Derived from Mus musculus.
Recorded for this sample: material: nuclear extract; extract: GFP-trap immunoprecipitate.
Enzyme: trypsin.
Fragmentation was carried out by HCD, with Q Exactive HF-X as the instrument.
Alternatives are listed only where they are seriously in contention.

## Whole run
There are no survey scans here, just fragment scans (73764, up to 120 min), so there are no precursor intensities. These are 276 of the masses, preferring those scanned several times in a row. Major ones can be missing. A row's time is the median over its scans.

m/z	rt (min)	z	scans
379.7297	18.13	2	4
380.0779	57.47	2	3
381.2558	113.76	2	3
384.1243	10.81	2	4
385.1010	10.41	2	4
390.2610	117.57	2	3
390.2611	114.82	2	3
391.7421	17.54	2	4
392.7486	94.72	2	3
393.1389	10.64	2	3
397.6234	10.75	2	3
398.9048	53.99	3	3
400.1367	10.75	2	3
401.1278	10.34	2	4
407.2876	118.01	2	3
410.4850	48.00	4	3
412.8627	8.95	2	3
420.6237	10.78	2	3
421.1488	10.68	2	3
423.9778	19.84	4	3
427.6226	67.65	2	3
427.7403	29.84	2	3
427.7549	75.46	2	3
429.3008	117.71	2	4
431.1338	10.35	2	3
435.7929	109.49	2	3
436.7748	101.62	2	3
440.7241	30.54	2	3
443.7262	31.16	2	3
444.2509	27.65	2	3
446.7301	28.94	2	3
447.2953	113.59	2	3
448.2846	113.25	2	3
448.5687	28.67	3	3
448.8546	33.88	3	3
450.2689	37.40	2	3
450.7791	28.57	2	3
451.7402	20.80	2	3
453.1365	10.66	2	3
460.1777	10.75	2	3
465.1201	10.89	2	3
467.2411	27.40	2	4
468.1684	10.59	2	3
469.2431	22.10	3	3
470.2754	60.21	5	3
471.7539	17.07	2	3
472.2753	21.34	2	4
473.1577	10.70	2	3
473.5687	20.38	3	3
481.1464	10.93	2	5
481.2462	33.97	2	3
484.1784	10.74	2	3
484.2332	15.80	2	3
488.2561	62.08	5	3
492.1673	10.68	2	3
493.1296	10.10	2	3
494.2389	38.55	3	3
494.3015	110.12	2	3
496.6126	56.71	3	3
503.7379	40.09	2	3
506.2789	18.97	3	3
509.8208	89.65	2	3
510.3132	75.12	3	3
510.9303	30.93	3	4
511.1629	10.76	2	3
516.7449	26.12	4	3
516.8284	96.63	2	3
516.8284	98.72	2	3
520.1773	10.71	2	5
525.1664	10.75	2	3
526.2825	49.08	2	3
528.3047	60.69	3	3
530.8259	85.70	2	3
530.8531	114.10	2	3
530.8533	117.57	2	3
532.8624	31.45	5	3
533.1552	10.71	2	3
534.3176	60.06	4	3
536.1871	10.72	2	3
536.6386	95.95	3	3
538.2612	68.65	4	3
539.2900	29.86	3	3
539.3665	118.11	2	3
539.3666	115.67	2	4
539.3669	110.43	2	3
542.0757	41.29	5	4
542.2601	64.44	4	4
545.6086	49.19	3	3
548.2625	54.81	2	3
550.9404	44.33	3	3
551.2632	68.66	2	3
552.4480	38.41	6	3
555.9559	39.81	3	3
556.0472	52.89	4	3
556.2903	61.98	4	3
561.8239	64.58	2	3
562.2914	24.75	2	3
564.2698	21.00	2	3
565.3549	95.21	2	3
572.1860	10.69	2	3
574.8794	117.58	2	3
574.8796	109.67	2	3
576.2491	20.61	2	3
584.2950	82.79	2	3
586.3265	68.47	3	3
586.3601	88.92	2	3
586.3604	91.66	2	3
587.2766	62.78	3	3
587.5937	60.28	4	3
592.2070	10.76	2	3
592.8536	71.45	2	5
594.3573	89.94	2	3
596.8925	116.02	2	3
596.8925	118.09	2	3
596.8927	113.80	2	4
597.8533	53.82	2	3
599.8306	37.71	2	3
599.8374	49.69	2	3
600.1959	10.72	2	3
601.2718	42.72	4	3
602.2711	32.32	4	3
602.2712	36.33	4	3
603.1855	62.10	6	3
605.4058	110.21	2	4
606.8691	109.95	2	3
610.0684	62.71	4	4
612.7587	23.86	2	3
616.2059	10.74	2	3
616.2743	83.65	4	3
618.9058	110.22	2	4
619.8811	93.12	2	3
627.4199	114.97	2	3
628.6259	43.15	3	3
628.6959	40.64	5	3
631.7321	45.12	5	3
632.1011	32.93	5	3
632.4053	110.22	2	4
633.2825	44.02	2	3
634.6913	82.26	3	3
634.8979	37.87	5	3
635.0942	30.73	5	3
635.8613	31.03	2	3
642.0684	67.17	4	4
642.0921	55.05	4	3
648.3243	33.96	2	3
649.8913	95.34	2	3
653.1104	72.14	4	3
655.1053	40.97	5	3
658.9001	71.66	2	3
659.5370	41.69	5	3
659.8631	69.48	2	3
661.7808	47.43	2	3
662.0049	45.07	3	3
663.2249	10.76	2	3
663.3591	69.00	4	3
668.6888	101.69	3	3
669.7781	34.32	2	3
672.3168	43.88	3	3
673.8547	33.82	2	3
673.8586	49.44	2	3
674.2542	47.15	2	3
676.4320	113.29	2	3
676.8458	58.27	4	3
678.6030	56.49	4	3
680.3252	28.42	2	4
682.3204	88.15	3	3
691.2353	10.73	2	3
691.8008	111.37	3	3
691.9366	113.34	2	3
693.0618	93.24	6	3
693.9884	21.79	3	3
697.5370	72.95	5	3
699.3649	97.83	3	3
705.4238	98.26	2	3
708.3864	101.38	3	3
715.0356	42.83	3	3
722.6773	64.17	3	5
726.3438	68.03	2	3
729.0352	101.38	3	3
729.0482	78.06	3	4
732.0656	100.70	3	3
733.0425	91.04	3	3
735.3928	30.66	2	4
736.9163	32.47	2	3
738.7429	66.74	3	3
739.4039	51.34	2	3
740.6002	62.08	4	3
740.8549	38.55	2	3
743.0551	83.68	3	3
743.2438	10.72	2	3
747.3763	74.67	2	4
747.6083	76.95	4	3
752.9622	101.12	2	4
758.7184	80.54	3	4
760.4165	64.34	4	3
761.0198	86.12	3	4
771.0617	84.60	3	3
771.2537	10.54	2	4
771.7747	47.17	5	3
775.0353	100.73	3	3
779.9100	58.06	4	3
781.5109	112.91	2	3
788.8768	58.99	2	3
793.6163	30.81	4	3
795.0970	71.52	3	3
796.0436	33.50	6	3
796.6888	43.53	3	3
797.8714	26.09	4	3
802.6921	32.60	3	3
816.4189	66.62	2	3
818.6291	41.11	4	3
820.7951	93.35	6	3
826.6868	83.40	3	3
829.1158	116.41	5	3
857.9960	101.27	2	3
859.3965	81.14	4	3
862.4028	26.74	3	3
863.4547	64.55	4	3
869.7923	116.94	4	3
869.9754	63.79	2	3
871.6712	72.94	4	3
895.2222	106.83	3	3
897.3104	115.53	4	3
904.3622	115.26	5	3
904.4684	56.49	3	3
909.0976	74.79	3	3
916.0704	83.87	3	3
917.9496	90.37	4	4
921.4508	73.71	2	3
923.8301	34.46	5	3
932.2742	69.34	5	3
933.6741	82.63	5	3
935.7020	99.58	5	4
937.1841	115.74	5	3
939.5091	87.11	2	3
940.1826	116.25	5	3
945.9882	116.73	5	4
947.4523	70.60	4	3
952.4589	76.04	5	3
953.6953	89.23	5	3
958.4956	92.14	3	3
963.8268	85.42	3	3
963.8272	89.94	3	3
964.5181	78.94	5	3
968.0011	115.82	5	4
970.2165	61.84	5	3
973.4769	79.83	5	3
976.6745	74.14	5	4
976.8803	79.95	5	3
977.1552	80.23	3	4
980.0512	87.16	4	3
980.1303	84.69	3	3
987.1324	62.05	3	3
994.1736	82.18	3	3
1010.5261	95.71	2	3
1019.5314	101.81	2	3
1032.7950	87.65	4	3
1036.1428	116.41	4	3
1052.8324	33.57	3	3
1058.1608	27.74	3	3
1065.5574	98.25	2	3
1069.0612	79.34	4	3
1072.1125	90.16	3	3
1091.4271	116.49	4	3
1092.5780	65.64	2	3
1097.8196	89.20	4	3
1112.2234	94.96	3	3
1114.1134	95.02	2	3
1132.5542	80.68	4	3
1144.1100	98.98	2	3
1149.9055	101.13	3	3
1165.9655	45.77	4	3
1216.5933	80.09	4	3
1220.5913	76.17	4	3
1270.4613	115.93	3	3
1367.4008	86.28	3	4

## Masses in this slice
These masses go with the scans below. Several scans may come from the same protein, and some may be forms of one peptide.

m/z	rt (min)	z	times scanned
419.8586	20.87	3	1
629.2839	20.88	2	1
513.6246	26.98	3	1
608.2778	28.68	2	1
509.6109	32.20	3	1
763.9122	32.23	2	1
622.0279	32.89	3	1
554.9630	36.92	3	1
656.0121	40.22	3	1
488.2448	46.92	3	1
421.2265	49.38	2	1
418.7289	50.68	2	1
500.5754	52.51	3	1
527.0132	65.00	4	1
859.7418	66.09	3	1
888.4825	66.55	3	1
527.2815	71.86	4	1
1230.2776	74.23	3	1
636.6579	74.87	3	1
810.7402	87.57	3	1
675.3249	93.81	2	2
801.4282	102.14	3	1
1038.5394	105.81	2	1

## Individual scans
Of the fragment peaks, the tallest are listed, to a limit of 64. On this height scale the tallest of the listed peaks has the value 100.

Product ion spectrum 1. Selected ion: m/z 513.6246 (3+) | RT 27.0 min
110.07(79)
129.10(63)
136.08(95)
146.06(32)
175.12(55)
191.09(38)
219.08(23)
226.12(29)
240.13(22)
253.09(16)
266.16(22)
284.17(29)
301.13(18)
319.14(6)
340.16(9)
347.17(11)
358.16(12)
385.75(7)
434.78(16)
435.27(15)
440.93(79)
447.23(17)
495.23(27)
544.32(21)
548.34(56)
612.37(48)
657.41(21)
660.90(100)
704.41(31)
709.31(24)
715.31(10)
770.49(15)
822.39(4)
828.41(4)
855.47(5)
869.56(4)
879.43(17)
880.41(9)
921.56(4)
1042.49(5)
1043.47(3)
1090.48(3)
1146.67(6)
Assigned peaks: y1 +R = 175.12 | y8 2+ = 434.78 | y10 2+ +NI = 548.34 | y11 2+ +Q = 612.37 | y12 2+ +P = 660.90 | y12 3+ = 440.93 | y13 2+ +S = 704.41 | b2 +MS = 219.08 | a2 = 191.09 | int PQN = 340.16
Call: MSPQNIGAARPIKR (prob. 90%)
From: AT-rich interactive domain-containing protein 5B (Arid5b, Q8BM75)
Looks chimeric with: NKDHYGIMMYHK, 3+, precursor 512.91. Ions: y2 = 284.17 | y3 = 447.23 | b4 = 495.23 | b6 = 715.31 | b7 = 828.41 | y7 = 879.43 | y8 = 1042.49 | b9 = 1090.48

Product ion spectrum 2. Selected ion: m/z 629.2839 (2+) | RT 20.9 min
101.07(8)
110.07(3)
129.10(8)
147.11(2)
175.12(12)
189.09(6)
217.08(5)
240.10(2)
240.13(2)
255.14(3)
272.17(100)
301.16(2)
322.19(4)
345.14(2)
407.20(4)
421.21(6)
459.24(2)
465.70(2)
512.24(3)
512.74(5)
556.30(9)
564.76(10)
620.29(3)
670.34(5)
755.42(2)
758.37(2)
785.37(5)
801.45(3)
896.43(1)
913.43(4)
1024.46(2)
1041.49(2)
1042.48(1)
Assigned peaks: y1 +R = 175.12 | y3 +HF = 459.24 | y4 +P = 556.30 | y5 +N = 670.34 | y6 +D = 785.37 | y7 +Q = 913.43 | y8 +Q = 1041.49 | b2 +SE = 217.08 | b3 +Q = 345.14 | y8-NH3 = 1024.46 | y8-H2O 2+ = 512.24 | y8-NH3 2+ = 512.74 | a2 = 189.09 | immonium Q = 101.07 | immonium H = 110.07
Call: SEQQDNPHFR (prob. 99%)
From: Tetratricopeptide repeat protein 14 (Ttc14, Q9CSP9)

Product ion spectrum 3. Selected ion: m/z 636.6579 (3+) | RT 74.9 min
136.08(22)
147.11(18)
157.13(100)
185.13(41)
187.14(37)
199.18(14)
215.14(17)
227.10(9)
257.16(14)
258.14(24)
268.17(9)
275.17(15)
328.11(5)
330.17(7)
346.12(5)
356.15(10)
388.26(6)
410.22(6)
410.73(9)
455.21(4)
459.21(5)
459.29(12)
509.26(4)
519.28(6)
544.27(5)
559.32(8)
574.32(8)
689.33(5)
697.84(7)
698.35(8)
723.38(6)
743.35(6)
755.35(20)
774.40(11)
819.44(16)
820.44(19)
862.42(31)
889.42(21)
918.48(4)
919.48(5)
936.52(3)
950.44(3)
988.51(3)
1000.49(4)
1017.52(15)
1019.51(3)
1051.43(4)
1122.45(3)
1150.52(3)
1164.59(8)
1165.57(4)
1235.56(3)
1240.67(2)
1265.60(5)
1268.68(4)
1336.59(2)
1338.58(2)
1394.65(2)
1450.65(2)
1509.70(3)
Assigned peaks: y1 +K = 147.11 | y2 +Q = 275.17 | y3 +L = 388.26 | y4 +A = 459.29 | y5 +D = 574.32 | y7 +AE = 774.40 | y8 +D = 889.42 | y9 +K = 1017.52 | y9 2+ = 509.26 | y10 +F = 1164.59 | y12 2+ +ET = 697.84 | y13 +D = 1509.70 | y13 2+ = 755.35 | y15 2+ +TL = 862.42 | b2 +AL = 185.13 | y2-H2O = 257.16 | y2-NH3 = 258.14 | y9-NH3 = 1000.49 | y12-NH3 2+ = 689.33 | b3-H2O = 268.17 | a2 = 157.13 | int LT-CO = 187.14 | int LT = 215.14 | int DET-H2O = 328.11 | int TLD = 330.17 | int DET = 346.12 | int TLDE = 459.21
Call: ALTLDETFKDAEDALQK (prob. 99%)
From: Tetratricopeptide repeat protein 14 (Ttc14, Q9CSP9)

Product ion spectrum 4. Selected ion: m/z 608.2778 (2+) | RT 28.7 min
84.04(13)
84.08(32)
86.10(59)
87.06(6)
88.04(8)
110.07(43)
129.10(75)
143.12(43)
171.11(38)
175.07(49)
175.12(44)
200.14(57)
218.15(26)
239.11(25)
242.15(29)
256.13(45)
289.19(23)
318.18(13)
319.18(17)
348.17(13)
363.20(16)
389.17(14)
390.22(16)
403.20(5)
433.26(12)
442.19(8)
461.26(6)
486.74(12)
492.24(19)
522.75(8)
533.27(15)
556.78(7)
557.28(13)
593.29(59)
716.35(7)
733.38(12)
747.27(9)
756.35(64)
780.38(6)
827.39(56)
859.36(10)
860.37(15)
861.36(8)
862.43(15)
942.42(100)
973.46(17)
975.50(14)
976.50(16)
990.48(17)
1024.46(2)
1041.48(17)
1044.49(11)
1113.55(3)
Assigned peaks: y1 +R = 175.12 | y3 +ST = 363.20 | y4 +E = 492.24 | y5 +T = 593.29 | y6 +Y = 756.35 | y7 +A = 827.39 | y8 +D = 942.42 | y9 +V = 1041.48 | b2 +SS = 175.07 | b4 +VD = 389.17 | y9-NH3 = 1024.46 | b3-H2O = 256.13 | b5-H2O = 442.19 | immonium E-H2O = 84.04 | immonium D = 88.04
Call: SSVDAYTESTR (prob. 99%)
From: WD repeat-containing protein 76 (Wdr76, A6PWY4)

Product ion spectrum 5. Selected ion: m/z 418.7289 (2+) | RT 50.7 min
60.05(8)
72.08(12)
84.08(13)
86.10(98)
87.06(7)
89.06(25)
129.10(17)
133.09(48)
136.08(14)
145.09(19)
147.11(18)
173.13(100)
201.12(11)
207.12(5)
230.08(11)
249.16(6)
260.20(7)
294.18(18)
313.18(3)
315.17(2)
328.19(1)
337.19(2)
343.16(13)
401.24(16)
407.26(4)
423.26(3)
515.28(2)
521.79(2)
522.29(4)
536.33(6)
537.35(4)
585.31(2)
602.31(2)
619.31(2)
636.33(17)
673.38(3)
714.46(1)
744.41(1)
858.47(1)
Assigned peaks: y1 +K = 147.11 | y2 +F = 294.18 | y3 +I = 407.26 | y4 +D = 522.29 | y5 +N = 636.33 | b2 +SI = 201.12 | b3 +N = 315.17 | y1-H2O = 129.10 | y5-NH3 = 619.31 | a1 = 60.05 | a2 = 173.13 | int ND = 230.08 | int IND = 343.16 | immonium K-NH3 = 84.08 | immonium L/I = 86.10 | immonium N = 87.06
Call: SINDIFK (prob. 99%)
From: AT-rich interactive domain-containing protein 5B (Arid5b, Q8BM75)

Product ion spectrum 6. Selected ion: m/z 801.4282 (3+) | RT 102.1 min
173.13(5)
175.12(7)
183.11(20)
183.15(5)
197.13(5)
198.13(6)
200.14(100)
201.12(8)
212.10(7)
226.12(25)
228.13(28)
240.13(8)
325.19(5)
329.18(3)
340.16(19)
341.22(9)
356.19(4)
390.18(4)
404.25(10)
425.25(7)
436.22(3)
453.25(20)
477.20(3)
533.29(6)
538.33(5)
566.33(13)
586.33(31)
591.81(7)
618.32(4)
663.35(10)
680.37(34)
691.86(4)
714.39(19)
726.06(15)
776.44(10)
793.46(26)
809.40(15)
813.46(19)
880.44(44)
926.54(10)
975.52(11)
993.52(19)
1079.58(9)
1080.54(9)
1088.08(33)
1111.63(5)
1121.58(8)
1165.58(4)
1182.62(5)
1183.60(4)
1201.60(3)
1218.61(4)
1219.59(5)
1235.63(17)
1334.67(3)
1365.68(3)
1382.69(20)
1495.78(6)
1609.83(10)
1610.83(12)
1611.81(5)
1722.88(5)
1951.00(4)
Assigned peaks: y3 +KEK = 404.25 | y4 +E = 533.29 | y6 +EF = 809.40 | y7 +A = 880.44 | y8 +I = 993.52 | y9 +Q = 1121.58 | y10 +N = 1235.63 | y10 2+ = 618.32 | y11 +F = 1382.69 | y11 2+ = 691.86 | y12 +I = 1495.78 | y13 +N = 1609.83 | y16 2+ +NLL = 975.52 | y18 2+ +PQ = 1088.08 | b2 +NL = 228.13 | b3 +P = 325.19 | b4 +Q = 453.25 | b6 +NL = 680.37 | b7 +L = 793.46 | y10-NH3 = 1218.61 | y11-NH3 = 1365.68 | b4-NH3 = 436.22 | b6-NH3 = 663.35 | b7-NH3 = 776.44 | a2 = 200.14 | a4 = 425.25 | int PQ-CO = 198.13 | int PQ = 226.12 | int PQN = 340.16 | int NLL = 341.22 | int QNL = 356.19 | int FNQ = 390.18 | int AEFE = 477.20 | int PQNLL = 566.33 | y13 13C = 1610.83
Call: NLPQNLLNIFNQIAEFEKEK (prob. 98%)
From: Tetratricopeptide repeat protein 14 (Ttc14, Q9CSP9)

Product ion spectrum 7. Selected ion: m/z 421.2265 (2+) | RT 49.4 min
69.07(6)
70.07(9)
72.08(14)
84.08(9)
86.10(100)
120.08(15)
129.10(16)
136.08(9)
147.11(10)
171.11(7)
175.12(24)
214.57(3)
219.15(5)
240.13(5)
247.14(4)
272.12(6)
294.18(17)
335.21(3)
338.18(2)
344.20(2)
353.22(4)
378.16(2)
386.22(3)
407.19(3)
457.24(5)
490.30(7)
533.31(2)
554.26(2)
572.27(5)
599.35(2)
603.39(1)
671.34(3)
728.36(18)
Assigned peaks: y1 +K = 147.11 | y2 +F = 294.18 | y3 +Y = 457.24 | y4 +D = 572.27 | y5 +V = 671.34 | y6 +G = 728.36 | b2 +IG = 171.11 | y1-H2O = 129.10 | y4-H2O = 554.26 | int GVD = 272.12 | int VDY = 378.16 | immonium V = 72.08 | immonium K-NH3 = 84.08 | immonium L/I = 86.10 | immonium F = 120.08 | immonium Y = 136.08
Call: IGVDYFK (prob. 99%)
From: Tetratricopeptide repeat protein 14 (Ttc14, Q9CSP9)

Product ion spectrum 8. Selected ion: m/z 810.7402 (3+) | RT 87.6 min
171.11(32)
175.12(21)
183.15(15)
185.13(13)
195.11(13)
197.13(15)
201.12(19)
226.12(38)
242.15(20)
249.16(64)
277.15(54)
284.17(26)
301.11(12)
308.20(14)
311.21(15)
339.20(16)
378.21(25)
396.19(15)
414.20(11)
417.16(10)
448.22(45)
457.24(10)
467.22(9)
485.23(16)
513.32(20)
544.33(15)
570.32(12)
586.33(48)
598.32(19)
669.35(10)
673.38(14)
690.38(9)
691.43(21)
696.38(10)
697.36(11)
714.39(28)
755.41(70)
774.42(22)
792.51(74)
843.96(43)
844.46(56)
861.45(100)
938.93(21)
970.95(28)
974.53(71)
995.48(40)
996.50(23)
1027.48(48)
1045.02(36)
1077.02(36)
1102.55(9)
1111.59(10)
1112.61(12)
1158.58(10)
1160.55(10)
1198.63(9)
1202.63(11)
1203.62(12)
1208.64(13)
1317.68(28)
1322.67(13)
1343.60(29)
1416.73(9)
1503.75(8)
Assigned peaks: y2 +HK = 284.17 | y4 +FI = 544.33 | y6 +SE[Methyl] = 774.42 | y7 +S = 861.45 | y8 +I = 974.53 | y10 +DI = 1202.63 | y11 +D = 1317.68 | y12 +V = 1416.73 | y13 +S = 1503.75 | b2 +LG = 171.11 | b3 +A = 242.15 | b5 +GD = 414.20 | b6 +A = 485.23 | b7 +I = 598.32 | b8 +A = 669.35 | b14 = 1343.60 | b5-H2O = 396.19 | b6-H2O = 467.22 | a6 = 457.24 | a7 = 570.32 | int GAGD = 301.11 | int AEES = 417.16
Call: LGAGDAIAEESVDDIISSE[Methyl]FIHK (prob. 85%) or none of these (prob. 15%)
From: Mitoguardin 1 (Miga1, Q4QQM5)

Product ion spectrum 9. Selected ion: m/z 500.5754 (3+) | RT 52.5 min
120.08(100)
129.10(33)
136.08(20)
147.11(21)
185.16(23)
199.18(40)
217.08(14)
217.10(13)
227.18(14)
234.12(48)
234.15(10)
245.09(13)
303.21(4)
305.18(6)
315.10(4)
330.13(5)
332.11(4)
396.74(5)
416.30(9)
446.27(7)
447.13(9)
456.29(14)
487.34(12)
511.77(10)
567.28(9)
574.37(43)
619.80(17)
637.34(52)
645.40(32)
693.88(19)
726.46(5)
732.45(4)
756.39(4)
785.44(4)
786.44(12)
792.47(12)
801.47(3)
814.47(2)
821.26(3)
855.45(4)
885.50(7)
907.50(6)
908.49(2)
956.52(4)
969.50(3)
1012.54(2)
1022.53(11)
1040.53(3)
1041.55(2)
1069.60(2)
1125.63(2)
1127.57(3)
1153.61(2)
Assigned peaks: y1 +K = 147.11 | y2 +R = 303.21 | y3 +L = 416.30 | y4 +A = 487.34 | y5 +S = 574.37 | y6 +A = 645.40 | y7 +F = 792.47 | y7 2+ = 396.74 | y8 +D = 907.50 | y9 +D = 1022.53 | y9 2+ = 511.77 | y11 2+ +SE = 619.80 | y1-H2O = 129.10 | y10-H2O 2+ = 567.28 | b2-NH3 = 245.09 | a2 = 234.12 | int SE = 217.08 | int SED = 332.11 | int SEDD = 447.13 | immonium F = 120.08
Call: NFSEDDFASALRK (prob. 99%)
From: Tetratricopeptide repeat protein 14 (Ttc14, Q9CSP9)

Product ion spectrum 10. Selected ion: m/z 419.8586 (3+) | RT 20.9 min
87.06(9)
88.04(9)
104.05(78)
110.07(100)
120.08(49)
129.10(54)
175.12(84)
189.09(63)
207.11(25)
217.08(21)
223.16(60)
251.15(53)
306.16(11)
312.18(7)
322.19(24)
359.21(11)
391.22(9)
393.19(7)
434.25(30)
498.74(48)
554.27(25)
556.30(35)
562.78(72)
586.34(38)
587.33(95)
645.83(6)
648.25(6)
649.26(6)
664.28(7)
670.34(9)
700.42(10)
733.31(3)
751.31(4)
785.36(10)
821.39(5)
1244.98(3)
The same neutral mass as scan 2, at another charge and at about the same time. The peaks in common include scan 2's b2, y1, y4, y5 and y6.
Assigned peaks: y1 +R = 175.12 | y2 +F = 322.19 | y4 +PH = 556.30 | y5 +N = 670.34 | y6 +D = 785.36 | y6 2+ = 393.19 | b2 +SE = 217.08 | a2 = 189.09 | immonium N = 87.06 | immonium D = 88.04 | immonium H = 110.07 | immonium F = 120.08
Call: SEQQDNPHFR (prob. 99%)
From: Tetratricopeptide repeat protein 14 (Ttc14, Q9CSP9)

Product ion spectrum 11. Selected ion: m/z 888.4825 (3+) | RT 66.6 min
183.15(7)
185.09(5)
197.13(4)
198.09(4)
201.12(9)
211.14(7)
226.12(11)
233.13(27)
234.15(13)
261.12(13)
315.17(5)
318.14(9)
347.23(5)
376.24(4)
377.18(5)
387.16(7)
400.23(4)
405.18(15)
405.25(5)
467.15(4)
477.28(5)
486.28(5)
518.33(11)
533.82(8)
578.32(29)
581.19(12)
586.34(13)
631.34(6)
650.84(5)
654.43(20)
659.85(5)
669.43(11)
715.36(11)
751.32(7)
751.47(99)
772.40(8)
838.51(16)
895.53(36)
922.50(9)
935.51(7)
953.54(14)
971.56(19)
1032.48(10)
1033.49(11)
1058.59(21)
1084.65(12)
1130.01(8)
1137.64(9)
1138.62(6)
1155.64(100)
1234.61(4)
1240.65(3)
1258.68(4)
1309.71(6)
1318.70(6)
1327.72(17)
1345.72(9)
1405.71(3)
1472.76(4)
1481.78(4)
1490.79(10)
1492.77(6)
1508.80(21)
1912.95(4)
Assigned peaks: y2 +SK = 234.15 | y3 +I = 347.23 | y6 +PPL = 654.43 | y7 +P = 751.47 | y7 2+ = 376.24 | y8 +S = 838.51 | y9 +G = 895.53 | y10 +Y = 1058.59 | y11 +P = 1155.64 | y11 2+ = 578.32 | y12 +Y = 1318.70 | y12 2+ = 659.85 | y13 +S = 1405.71 | y14 +S = 1492.77 | b6 = 669.43 | b10 = 971.56 | b10 2+ = 486.28 | b11 +L = 1084.65 | b12 2+ +S = 586.34 | b13 +S = 1258.68 | b14 +S = 1345.72 | b15 +Y = 1508.80 | b19 = 1912.95 | y11-H2O = 1137.64 | y11-NH3 = 1138.62 | y12-H2O 2+ = 650.84 | b10-H2O = 953.54 | b10-H2O 2+ = 477.28 | b11-H2O 2+ = 533.82 | b14-H2O = 1327.72 | b15-H2O = 1490.79 | int PL-CO = 183.15 | int SP = 185.09 | int LS = 201.12 | int PL = 211.14 | int YP-CO = 233.13 | int YP = 261.12 | int SQV = 315.17 | int PYG = 318.14 | int PYGS = 405.18 | int PPPL = 405.25 | int PPPLI = 518.33
Call: KLLSQVSGASLSSSYPYGSPPPLISK (prob. 99%)
From: AT-rich interactive domain-containing protein 5B (Arid5b, Q8BM75)

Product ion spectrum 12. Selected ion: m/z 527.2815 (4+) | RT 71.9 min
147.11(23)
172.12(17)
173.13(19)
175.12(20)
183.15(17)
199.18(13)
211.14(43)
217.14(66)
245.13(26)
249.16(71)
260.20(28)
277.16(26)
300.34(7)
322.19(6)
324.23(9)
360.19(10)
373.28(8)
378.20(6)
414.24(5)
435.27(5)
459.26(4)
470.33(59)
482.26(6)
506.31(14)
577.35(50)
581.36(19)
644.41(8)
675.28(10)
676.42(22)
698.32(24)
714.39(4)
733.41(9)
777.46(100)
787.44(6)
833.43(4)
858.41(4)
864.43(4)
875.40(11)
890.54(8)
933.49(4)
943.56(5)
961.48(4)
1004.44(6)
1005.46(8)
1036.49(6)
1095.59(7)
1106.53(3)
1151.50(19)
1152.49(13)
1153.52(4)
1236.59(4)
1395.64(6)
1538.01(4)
Assigned peaks: y1 +K = 147.11 | y2 +I = 260.20 | y3 +L = 373.28 | y4 +P = 470.33 | b2 +ML = 245.13 | b7 = 858.41 | b12 = 1395.64 | b12 2+ = 698.32 | y5-NH3 = 581.36 | a2 = 217.14 | int PLI = 324.23
Call: MLFESIHHGLDDIQPLIK (prob. 90%)
From: tRNA (guanine(27)-N(2))-dimethyltransferase (Trmt1l, A2RSY6)

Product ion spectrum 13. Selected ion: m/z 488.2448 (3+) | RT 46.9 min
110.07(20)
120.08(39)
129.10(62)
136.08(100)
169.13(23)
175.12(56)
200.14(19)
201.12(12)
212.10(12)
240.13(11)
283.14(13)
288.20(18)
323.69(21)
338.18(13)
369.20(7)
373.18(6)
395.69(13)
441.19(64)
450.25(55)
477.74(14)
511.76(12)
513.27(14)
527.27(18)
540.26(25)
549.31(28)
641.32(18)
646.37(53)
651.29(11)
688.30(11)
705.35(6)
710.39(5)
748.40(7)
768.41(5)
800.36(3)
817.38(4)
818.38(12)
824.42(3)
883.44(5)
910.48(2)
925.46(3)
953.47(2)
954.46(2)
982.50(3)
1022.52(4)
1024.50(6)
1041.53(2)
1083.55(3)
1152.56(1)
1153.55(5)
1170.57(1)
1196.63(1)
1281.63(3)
Assigned peaks: no assignments
Call: no confident match

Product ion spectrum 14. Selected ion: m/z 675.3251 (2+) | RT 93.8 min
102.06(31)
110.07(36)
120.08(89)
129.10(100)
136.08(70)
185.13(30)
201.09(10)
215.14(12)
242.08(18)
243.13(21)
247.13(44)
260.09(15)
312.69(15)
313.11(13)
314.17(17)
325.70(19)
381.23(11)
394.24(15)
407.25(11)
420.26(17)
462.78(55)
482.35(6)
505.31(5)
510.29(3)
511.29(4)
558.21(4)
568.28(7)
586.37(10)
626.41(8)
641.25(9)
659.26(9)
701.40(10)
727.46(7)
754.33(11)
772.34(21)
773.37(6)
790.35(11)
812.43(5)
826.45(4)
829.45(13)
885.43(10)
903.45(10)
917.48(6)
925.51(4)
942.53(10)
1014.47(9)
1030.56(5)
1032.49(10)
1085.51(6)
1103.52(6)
Assigned peaks: no assignments
Call: no peptide assigned

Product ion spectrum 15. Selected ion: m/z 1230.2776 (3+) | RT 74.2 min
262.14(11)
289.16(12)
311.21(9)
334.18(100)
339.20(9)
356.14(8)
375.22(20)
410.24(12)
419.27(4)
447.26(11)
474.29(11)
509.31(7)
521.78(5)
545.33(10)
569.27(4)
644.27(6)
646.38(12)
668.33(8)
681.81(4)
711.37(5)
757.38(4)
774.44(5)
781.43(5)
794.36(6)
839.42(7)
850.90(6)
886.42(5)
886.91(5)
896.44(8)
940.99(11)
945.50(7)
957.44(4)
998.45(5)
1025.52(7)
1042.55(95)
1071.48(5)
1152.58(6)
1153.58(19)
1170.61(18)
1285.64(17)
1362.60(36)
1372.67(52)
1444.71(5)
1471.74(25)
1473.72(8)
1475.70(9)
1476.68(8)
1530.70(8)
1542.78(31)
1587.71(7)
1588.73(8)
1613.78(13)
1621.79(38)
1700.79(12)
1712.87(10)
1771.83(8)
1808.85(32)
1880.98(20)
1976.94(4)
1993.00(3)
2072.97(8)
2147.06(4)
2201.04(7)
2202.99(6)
Assigned peaks: y2 +DK = 262.14 | y3 +L = 375.22 | y4 +V = 474.29 | y5 +A = 545.33 | y6 +T = 646.38 | y7 +Q = 774.44 | y9 +GN = 945.50 | y10 +P = 1042.55 | y10 2+ = 521.78 | y11 +Q = 1170.61 | y12 +D = 1285.64 | y13 +S = 1372.67 | y14 +V = 1471.74 | y15 +A = 1542.78 | y17 +GI = 1712.87 | y19 +PA = 1880.98 | y19 2+ = 940.99 | y30 2+ = 1621.79 | b3 +GYI = 334.18 | b4 +L = 447.26 | b15 = 1808.85 | b17 +PA = 1976.94 | b19 +GI = 2147.06 | y10-NH3 = 1025.52 | y11-NH3 = 1153.58 | b20-NH3 = 2201.04 | a4 = 419.27 | int PAGI = 339.20 | int PEE = 356.14 | int PAGIA = 410.24 | int PAGIAV = 509.31 | int PGNQTA = 569.27
Call: GYILPEESYIHTNYQPAGIAVSDQPGNQTAVLDK (prob. 99%)
From: DNA topoisomerase 2-binding protein 1 (Topbp1, Q6ZQF0)

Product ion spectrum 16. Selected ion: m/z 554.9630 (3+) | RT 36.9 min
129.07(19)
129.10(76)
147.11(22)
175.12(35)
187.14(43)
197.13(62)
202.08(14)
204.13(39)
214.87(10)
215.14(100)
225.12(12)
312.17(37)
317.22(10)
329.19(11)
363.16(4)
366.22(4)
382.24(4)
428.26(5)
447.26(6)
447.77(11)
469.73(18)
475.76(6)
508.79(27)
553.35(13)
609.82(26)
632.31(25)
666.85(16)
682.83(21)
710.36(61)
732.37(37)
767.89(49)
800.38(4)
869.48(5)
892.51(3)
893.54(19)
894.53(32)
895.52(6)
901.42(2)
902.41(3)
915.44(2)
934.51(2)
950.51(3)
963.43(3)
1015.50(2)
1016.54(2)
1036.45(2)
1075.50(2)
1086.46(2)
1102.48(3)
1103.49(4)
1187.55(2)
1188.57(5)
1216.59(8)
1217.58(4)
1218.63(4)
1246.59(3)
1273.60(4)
Assigned peaks: y1 +R = 175.12 | y7 2+ = 469.73 | y10 2+ +PLD = 632.31 | y11 2+ +T = 682.83 | y12 2+ +V = 732.37 | y13 2+ +A = 767.89 | y8-NH3 = 1036.45 | y10-NH3 = 1246.59 | b4-H2O = 382.24 | int FQS = 363.16
Call: KAVTPLDMNRFQSR (prob. 90%)
From: DNA topoisomerase 2-binding protein 1 (Topbp1, Q6ZQF0)

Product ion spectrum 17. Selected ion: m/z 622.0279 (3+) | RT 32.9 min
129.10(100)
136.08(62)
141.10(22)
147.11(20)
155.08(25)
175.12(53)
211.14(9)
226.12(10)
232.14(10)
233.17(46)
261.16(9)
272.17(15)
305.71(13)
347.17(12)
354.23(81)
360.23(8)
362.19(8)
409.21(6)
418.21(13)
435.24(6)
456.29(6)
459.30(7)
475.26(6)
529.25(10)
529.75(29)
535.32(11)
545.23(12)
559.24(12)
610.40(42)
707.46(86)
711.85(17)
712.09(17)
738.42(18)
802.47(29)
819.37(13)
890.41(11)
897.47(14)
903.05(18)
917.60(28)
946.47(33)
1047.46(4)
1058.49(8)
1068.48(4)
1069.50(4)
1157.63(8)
Assigned peaks: y1 +R = 175.12 | y2 +P = 272.17 | y5 +PIK = 610.40 | y5 2+ = 305.71 | y6 +P = 707.46 | y6 2+ = 354.23 | y8 +PL = 917.60 | y8 2+ = 459.30 | y13 2+ = 738.42 | y14 2+ +K = 802.47 | y14 3+ = 535.32 | b2 +FI = 261.16 | b10 = 1157.63 | a2 = 233.17 | int PL = 211.14
Call: FIKGEEDKPLPPIKPR (prob. 99%)
From: AT-rich interactive domain-containing protein 5B (Arid5b, Q8BM75)

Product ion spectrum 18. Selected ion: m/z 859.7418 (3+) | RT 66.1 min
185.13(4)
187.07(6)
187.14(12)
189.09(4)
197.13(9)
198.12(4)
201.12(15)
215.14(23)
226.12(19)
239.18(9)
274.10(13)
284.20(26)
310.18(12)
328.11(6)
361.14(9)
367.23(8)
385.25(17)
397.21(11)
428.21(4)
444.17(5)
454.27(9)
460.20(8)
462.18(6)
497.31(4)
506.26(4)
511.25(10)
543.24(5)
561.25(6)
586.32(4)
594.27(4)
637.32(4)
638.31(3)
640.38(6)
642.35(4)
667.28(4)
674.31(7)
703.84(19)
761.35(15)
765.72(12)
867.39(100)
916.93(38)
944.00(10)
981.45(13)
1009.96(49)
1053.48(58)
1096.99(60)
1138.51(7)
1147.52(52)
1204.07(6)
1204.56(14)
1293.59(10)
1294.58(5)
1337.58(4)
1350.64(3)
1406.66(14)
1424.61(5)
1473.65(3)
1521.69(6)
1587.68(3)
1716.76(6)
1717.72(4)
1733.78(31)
Assigned peaks: y2 +YK = 310.18 | y3 +S = 397.21 | y4 +N = 511.25 | y5 +Y = 674.31 | y11 = 1293.59 | y12 +L = 1406.66 | y12 2+ = 703.84 | y13 +D = 1521.69 | y13 2+ = 761.35 | y15 +PD = 1733.78 | y15 2+ = 867.39 | y16 2+ +V = 916.93 | y17 2+ +E = 981.45 | y18 2+ +G = 1009.96 | y19 2+ +S = 1053.48 | y20 2+ +S = 1096.99 | y21 2+ +T = 1147.52 | y22 2+ +L = 1204.07 | b3 +GLL = 284.20 | b4 +T = 385.25 | y7-NH3 2+ = 460.20 | y15-NH3 = 1716.76 | y21-H2O 2+ = 1138.51 | b4-H2O = 367.23 | b5-H2O = 454.27 | int GE = 187.07 | int LT-CO = 187.14 | int TS = 189.09 | int VP = 197.13 | int LT = 215.14 | int SGE = 274.10 | int PDD = 328.11 | int SSGE = 361.14
Call: GLLTSSGEVPDDLGGRSDFYNSYK (prob. 99%)
From: Tetratricopeptide repeat protein 14 (Ttc14, Q9CSP9)

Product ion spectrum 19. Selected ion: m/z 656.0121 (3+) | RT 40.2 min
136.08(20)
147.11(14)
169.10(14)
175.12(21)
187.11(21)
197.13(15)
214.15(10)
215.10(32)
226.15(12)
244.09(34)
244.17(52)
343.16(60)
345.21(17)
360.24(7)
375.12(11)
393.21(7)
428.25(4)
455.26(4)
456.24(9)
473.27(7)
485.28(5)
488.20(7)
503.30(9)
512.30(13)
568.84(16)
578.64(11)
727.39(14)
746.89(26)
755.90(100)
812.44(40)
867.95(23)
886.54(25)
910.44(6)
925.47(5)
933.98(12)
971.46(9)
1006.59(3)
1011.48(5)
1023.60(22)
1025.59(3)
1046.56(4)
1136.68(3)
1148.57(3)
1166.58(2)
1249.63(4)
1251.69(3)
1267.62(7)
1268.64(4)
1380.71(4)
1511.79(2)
Assigned peaks: y1 +K = 147.11 | y2 +P = 244.17 | y3 +T = 345.21 | y4 +Q = 473.27 | y8 = 886.54 | y9 +H = 1023.60 | y9 2+ = 512.30 | y10 +I = 1136.68 | y10 2+ = 568.84 | y13 2+ +SDD = 727.39 | y14 2+ +G = 755.90 | y15 2+ +L = 812.44 | y17 2+ +DQ = 933.98 | b2 +VD = 215.10 | b3 +Q = 343.16 | b4 +L = 456.24 | y2-H2O = 226.15 | y4-H2O = 455.26 | y9-H2O 2+ = 503.30 | y14-H2O 2+ = 746.89 | y16-NH3 2+ = 867.95 | y17-NH3 2+ = 925.47 | a2 = 187.11 | a4 = 428.25 | int DQ = 244.09 | int GSDD = 375.12
Call: VDQLGSDDIHTALKQTPK (prob. 99%)
From: AT-rich interactive domain-containing protein 5B (Arid5b, Q8BM75)

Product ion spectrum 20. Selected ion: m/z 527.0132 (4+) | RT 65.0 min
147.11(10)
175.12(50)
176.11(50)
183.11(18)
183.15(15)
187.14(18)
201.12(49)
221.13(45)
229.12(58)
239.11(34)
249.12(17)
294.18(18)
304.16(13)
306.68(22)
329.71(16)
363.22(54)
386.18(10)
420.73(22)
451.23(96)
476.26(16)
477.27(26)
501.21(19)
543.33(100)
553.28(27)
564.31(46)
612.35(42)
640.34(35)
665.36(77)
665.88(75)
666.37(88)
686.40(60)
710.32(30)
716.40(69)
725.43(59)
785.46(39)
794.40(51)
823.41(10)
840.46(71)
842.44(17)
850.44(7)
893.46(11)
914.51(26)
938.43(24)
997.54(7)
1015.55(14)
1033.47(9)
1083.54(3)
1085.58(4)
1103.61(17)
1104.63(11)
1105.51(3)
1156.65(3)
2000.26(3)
Assigned peaks: y1 +K = 147.11 | y2 +F = 294.18 | y4 +MQ = 553.28 | b2 +TH = 239.11 | b3 +F = 386.18 | b4 +D = 501.21 | y14-NH3 2+ = 794.40
Call: THFDPMGIRTDAPLMQFK (prob. 90%)
From: tRNA (guanine(27)-N(2))-dimethyltransferase (Trmt1l, A2RSY6)
Looks chimeric with: FTARPLVETIFER, 3+, precursor 526.96. Ions: y1 = 175.12 | b2 = 249.12 | y2 = 304.16 | y3 = 451.23 | b4 = 476.26 | y4 = 564.31 | y5 = 665.36 | b6 = 686.40 | b7 = 785.46 | b8 = 914.51 | b9 = 1015.55 | y9 = 1103.61

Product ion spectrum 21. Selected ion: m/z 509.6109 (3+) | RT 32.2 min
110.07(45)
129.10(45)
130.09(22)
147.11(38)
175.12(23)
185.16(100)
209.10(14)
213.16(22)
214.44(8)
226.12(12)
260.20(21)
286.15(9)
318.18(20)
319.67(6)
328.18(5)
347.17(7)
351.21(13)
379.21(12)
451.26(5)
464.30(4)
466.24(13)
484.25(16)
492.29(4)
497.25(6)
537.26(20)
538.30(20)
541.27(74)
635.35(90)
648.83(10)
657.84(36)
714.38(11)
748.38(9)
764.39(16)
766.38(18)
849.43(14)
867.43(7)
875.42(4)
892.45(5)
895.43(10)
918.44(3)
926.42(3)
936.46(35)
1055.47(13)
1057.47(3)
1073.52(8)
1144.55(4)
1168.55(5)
Assigned peaks: y1 +K = 147.11 | y2 +I = 260.20 | y7 = 748.38 | y8 +T = 849.43 | y9 +S = 936.46 | y10 +H = 1073.52 | y10 2+ = 537.26 | y13 2+ +GLA = 657.84 | y14 2+ +L = 714.38 | b2 +VL = 213.16 | y1-H2O = 129.10 | y1-NH3 = 130.09 | y9-H2O = 918.44 | y13-H2O 2+ = 648.83 | a2 = 185.16 | int AH = 209.10 | int GLAH = 379.21 | immonium H = 110.07
Call: VLGLAHSTSGSQEIK (prob. 99%)
From: AT-rich interactive domain-containing protein 5B (Arid5b, Q8BM75)
Looks chimeric with: REPTGPQEPSYLR, 3+, precursor 510.60. Ions: y1 = 175.12 | b2 = 286.15 | y3 = 451.26 | b4 = 484.25 | y4 = 538.30 | b5 = 541.27 | y5 = 635.35 | y6 = 764.39 | b7 = 766.38 | y7 = 892.45 | b8 = 895.43

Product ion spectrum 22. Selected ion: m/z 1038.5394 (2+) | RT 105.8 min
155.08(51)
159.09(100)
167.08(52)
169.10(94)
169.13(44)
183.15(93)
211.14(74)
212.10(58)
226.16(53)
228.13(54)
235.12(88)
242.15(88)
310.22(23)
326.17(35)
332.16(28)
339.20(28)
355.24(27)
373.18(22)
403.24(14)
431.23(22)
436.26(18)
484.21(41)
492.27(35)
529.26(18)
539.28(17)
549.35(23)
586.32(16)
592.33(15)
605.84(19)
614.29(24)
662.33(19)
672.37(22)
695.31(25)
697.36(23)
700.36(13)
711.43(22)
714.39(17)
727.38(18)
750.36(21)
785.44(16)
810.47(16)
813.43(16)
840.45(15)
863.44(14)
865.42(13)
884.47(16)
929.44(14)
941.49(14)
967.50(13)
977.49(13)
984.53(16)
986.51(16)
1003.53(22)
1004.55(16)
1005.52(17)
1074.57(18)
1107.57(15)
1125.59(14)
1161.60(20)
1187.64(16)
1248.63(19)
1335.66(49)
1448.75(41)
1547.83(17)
Assigned peaks: y5 = 727.38 | y7 +YL = 1003.53 | y8 +A = 1074.57 | y9 +S = 1161.60 | y10 +S = 1248.63 | y11 +S = 1335.66 | y12 +L = 1448.75 | b5 = 529.26
Call: ASLQEVLSSSAYLLFYER (prob. 90%)
From: Ubiquitin carboxyl-terminal hydrolase 30 (Usp30, Q3UN04)

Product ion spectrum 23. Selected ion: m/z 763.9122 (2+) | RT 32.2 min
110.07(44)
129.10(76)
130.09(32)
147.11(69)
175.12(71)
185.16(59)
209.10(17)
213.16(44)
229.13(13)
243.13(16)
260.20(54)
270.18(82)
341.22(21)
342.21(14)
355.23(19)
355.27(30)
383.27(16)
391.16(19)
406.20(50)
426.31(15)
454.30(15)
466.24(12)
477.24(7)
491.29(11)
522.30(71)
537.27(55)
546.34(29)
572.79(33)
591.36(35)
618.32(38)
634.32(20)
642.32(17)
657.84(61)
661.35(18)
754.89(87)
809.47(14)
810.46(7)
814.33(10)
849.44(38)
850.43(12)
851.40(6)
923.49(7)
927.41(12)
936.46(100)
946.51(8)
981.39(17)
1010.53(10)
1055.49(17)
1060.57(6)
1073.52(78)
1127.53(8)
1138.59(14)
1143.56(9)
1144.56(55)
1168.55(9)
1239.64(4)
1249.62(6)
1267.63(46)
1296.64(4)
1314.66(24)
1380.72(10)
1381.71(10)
Same neutral mass as scan 21, in a different charge state and at about the same time. The peaks in common include scan 21's b2, y1, y2, y8, y9, y10, y10 2+ and y13 2+.
Assigned peaks: y1 +K = 147.11 | y2 +I = 260.20 | y6 = 661.35 | y8 +TS = 849.44 | y9 +S = 936.46 | y10 +H = 1073.52 | y10 2+ = 537.27 | y11 +A = 1144.56 | y11 2+ = 572.79 | y13 +GL = 1314.66 | y13 2+ = 657.84 | b2 +VL = 213.16 | b3 +G = 270.18 | b4 +L = 383.27 | b5 +A = 454.30 | b6 +H = 591.36 | b10 = 923.49 | b11 +S = 1010.53 | b12 +Q = 1138.59 | b13 +E = 1267.63 | b13 2+ = 634.32 | b14 +I = 1380.72 | y1-H2O = 129.10 | y1-NH3 = 130.09 | y11-NH3 = 1127.53 | y12-H2O = 1239.64 | b13-H2O = 1249.62 | a2 = 185.16 | a4 = 355.27 | a5 = 426.31 | int AH = 209.10 | int EI = 243.13 | int LGLA = 355.23 | immonium H = 110.07
Call: VLGLAHSTSGSQEIK (prob. 99%)
From: AT-rich interactive domain-containing protein 5B (Arid5b, Q8BM75)

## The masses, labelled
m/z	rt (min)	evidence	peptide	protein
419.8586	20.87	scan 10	SEQQDNPHFR	Ttc14
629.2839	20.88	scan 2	SEQQDNPHFR	Ttc14
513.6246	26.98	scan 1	MSPQNIGAARPIKR	Arid5b
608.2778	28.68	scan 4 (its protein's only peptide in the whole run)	SSVDAYTESTR	Wdr76 (rests on one peptide)
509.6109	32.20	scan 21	VLGLAHSTSGSQEIK	Arid5b
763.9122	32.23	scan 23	VLGLAHSTSGSQEIK	Arid5b
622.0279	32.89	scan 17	FIKGEEDKPLPPIKPR	Arid5b
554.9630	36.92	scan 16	KAVTPLDMNRFQSR	Topbp1
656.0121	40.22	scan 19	VDQLGSDDIHTALKQTPK	Arid5b
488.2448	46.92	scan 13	not assigned	-
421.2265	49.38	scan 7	IGVDYFK	Ttc14
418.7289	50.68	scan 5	SINDIFK	Arid5b
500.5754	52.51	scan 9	NFSEDDFASALRK	Ttc14
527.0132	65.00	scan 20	THFDPMGIRTDAPLMQFK	Trmt1l
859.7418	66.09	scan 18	GLLTSSGEVPDDLGGRSDFYNSYK	Ttc14
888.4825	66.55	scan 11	KLLSQVSGASLSSSYPYGSPPPLISK	Arid5b
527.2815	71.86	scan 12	MLFESIHHGLDDIQPLIK	Trmt1l
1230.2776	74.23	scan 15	GYILPEESYIHTNYQPAGIAVSDQPGNQTAVLDK	Topbp1
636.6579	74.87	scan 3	ALTLDETFKDAEDALQK	Ttc14
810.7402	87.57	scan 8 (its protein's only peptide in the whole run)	LGAGDAIAEESVDDIISSE[Methyl]FIHK	Miga1 (rests on one peptide)
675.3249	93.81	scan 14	not assigned	-
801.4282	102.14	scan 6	NLPQNLLNIFNQIAEFEKEK	Ttc14
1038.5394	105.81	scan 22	ASLQEVLSSSAYLLFYER	Usp30

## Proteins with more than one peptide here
- Scans 1, 5, 11, 17, 19, 21 and 23: 6 peptides of AT-rich interactive domain-containing protein 5B (Arid5b, Q8BM75). These scans cover residues 409-424, 630-647, 694-719, 768-774, 921-935 and 1001-1014 of its 1188 residues.
- Scans 2, 3, 6, 7, 9, 10 and 18: 6 peptides of Tetratricopeptide repeat protein 14 (Ttc14, Q9CSP9). These scans cover residues 23-32, 287-299, 312-318, 407-423, 576-599 and 741-760 of its 766 residues.
- Scans 12 and 20: 2 peptides of tRNA (guanine(27)-N(2))-dimethyltransferase (Trmt1l, A2RSY6). These scans cover residues 539-556 and 663-680 of its 728 residues.
- Scans 15 and 16: 2 peptides of DNA topoisomerase 2-binding protein 1 (Topbp1, Q6ZQF0). These scans cover residues 433-466 and 779-792 of its 1515 residues.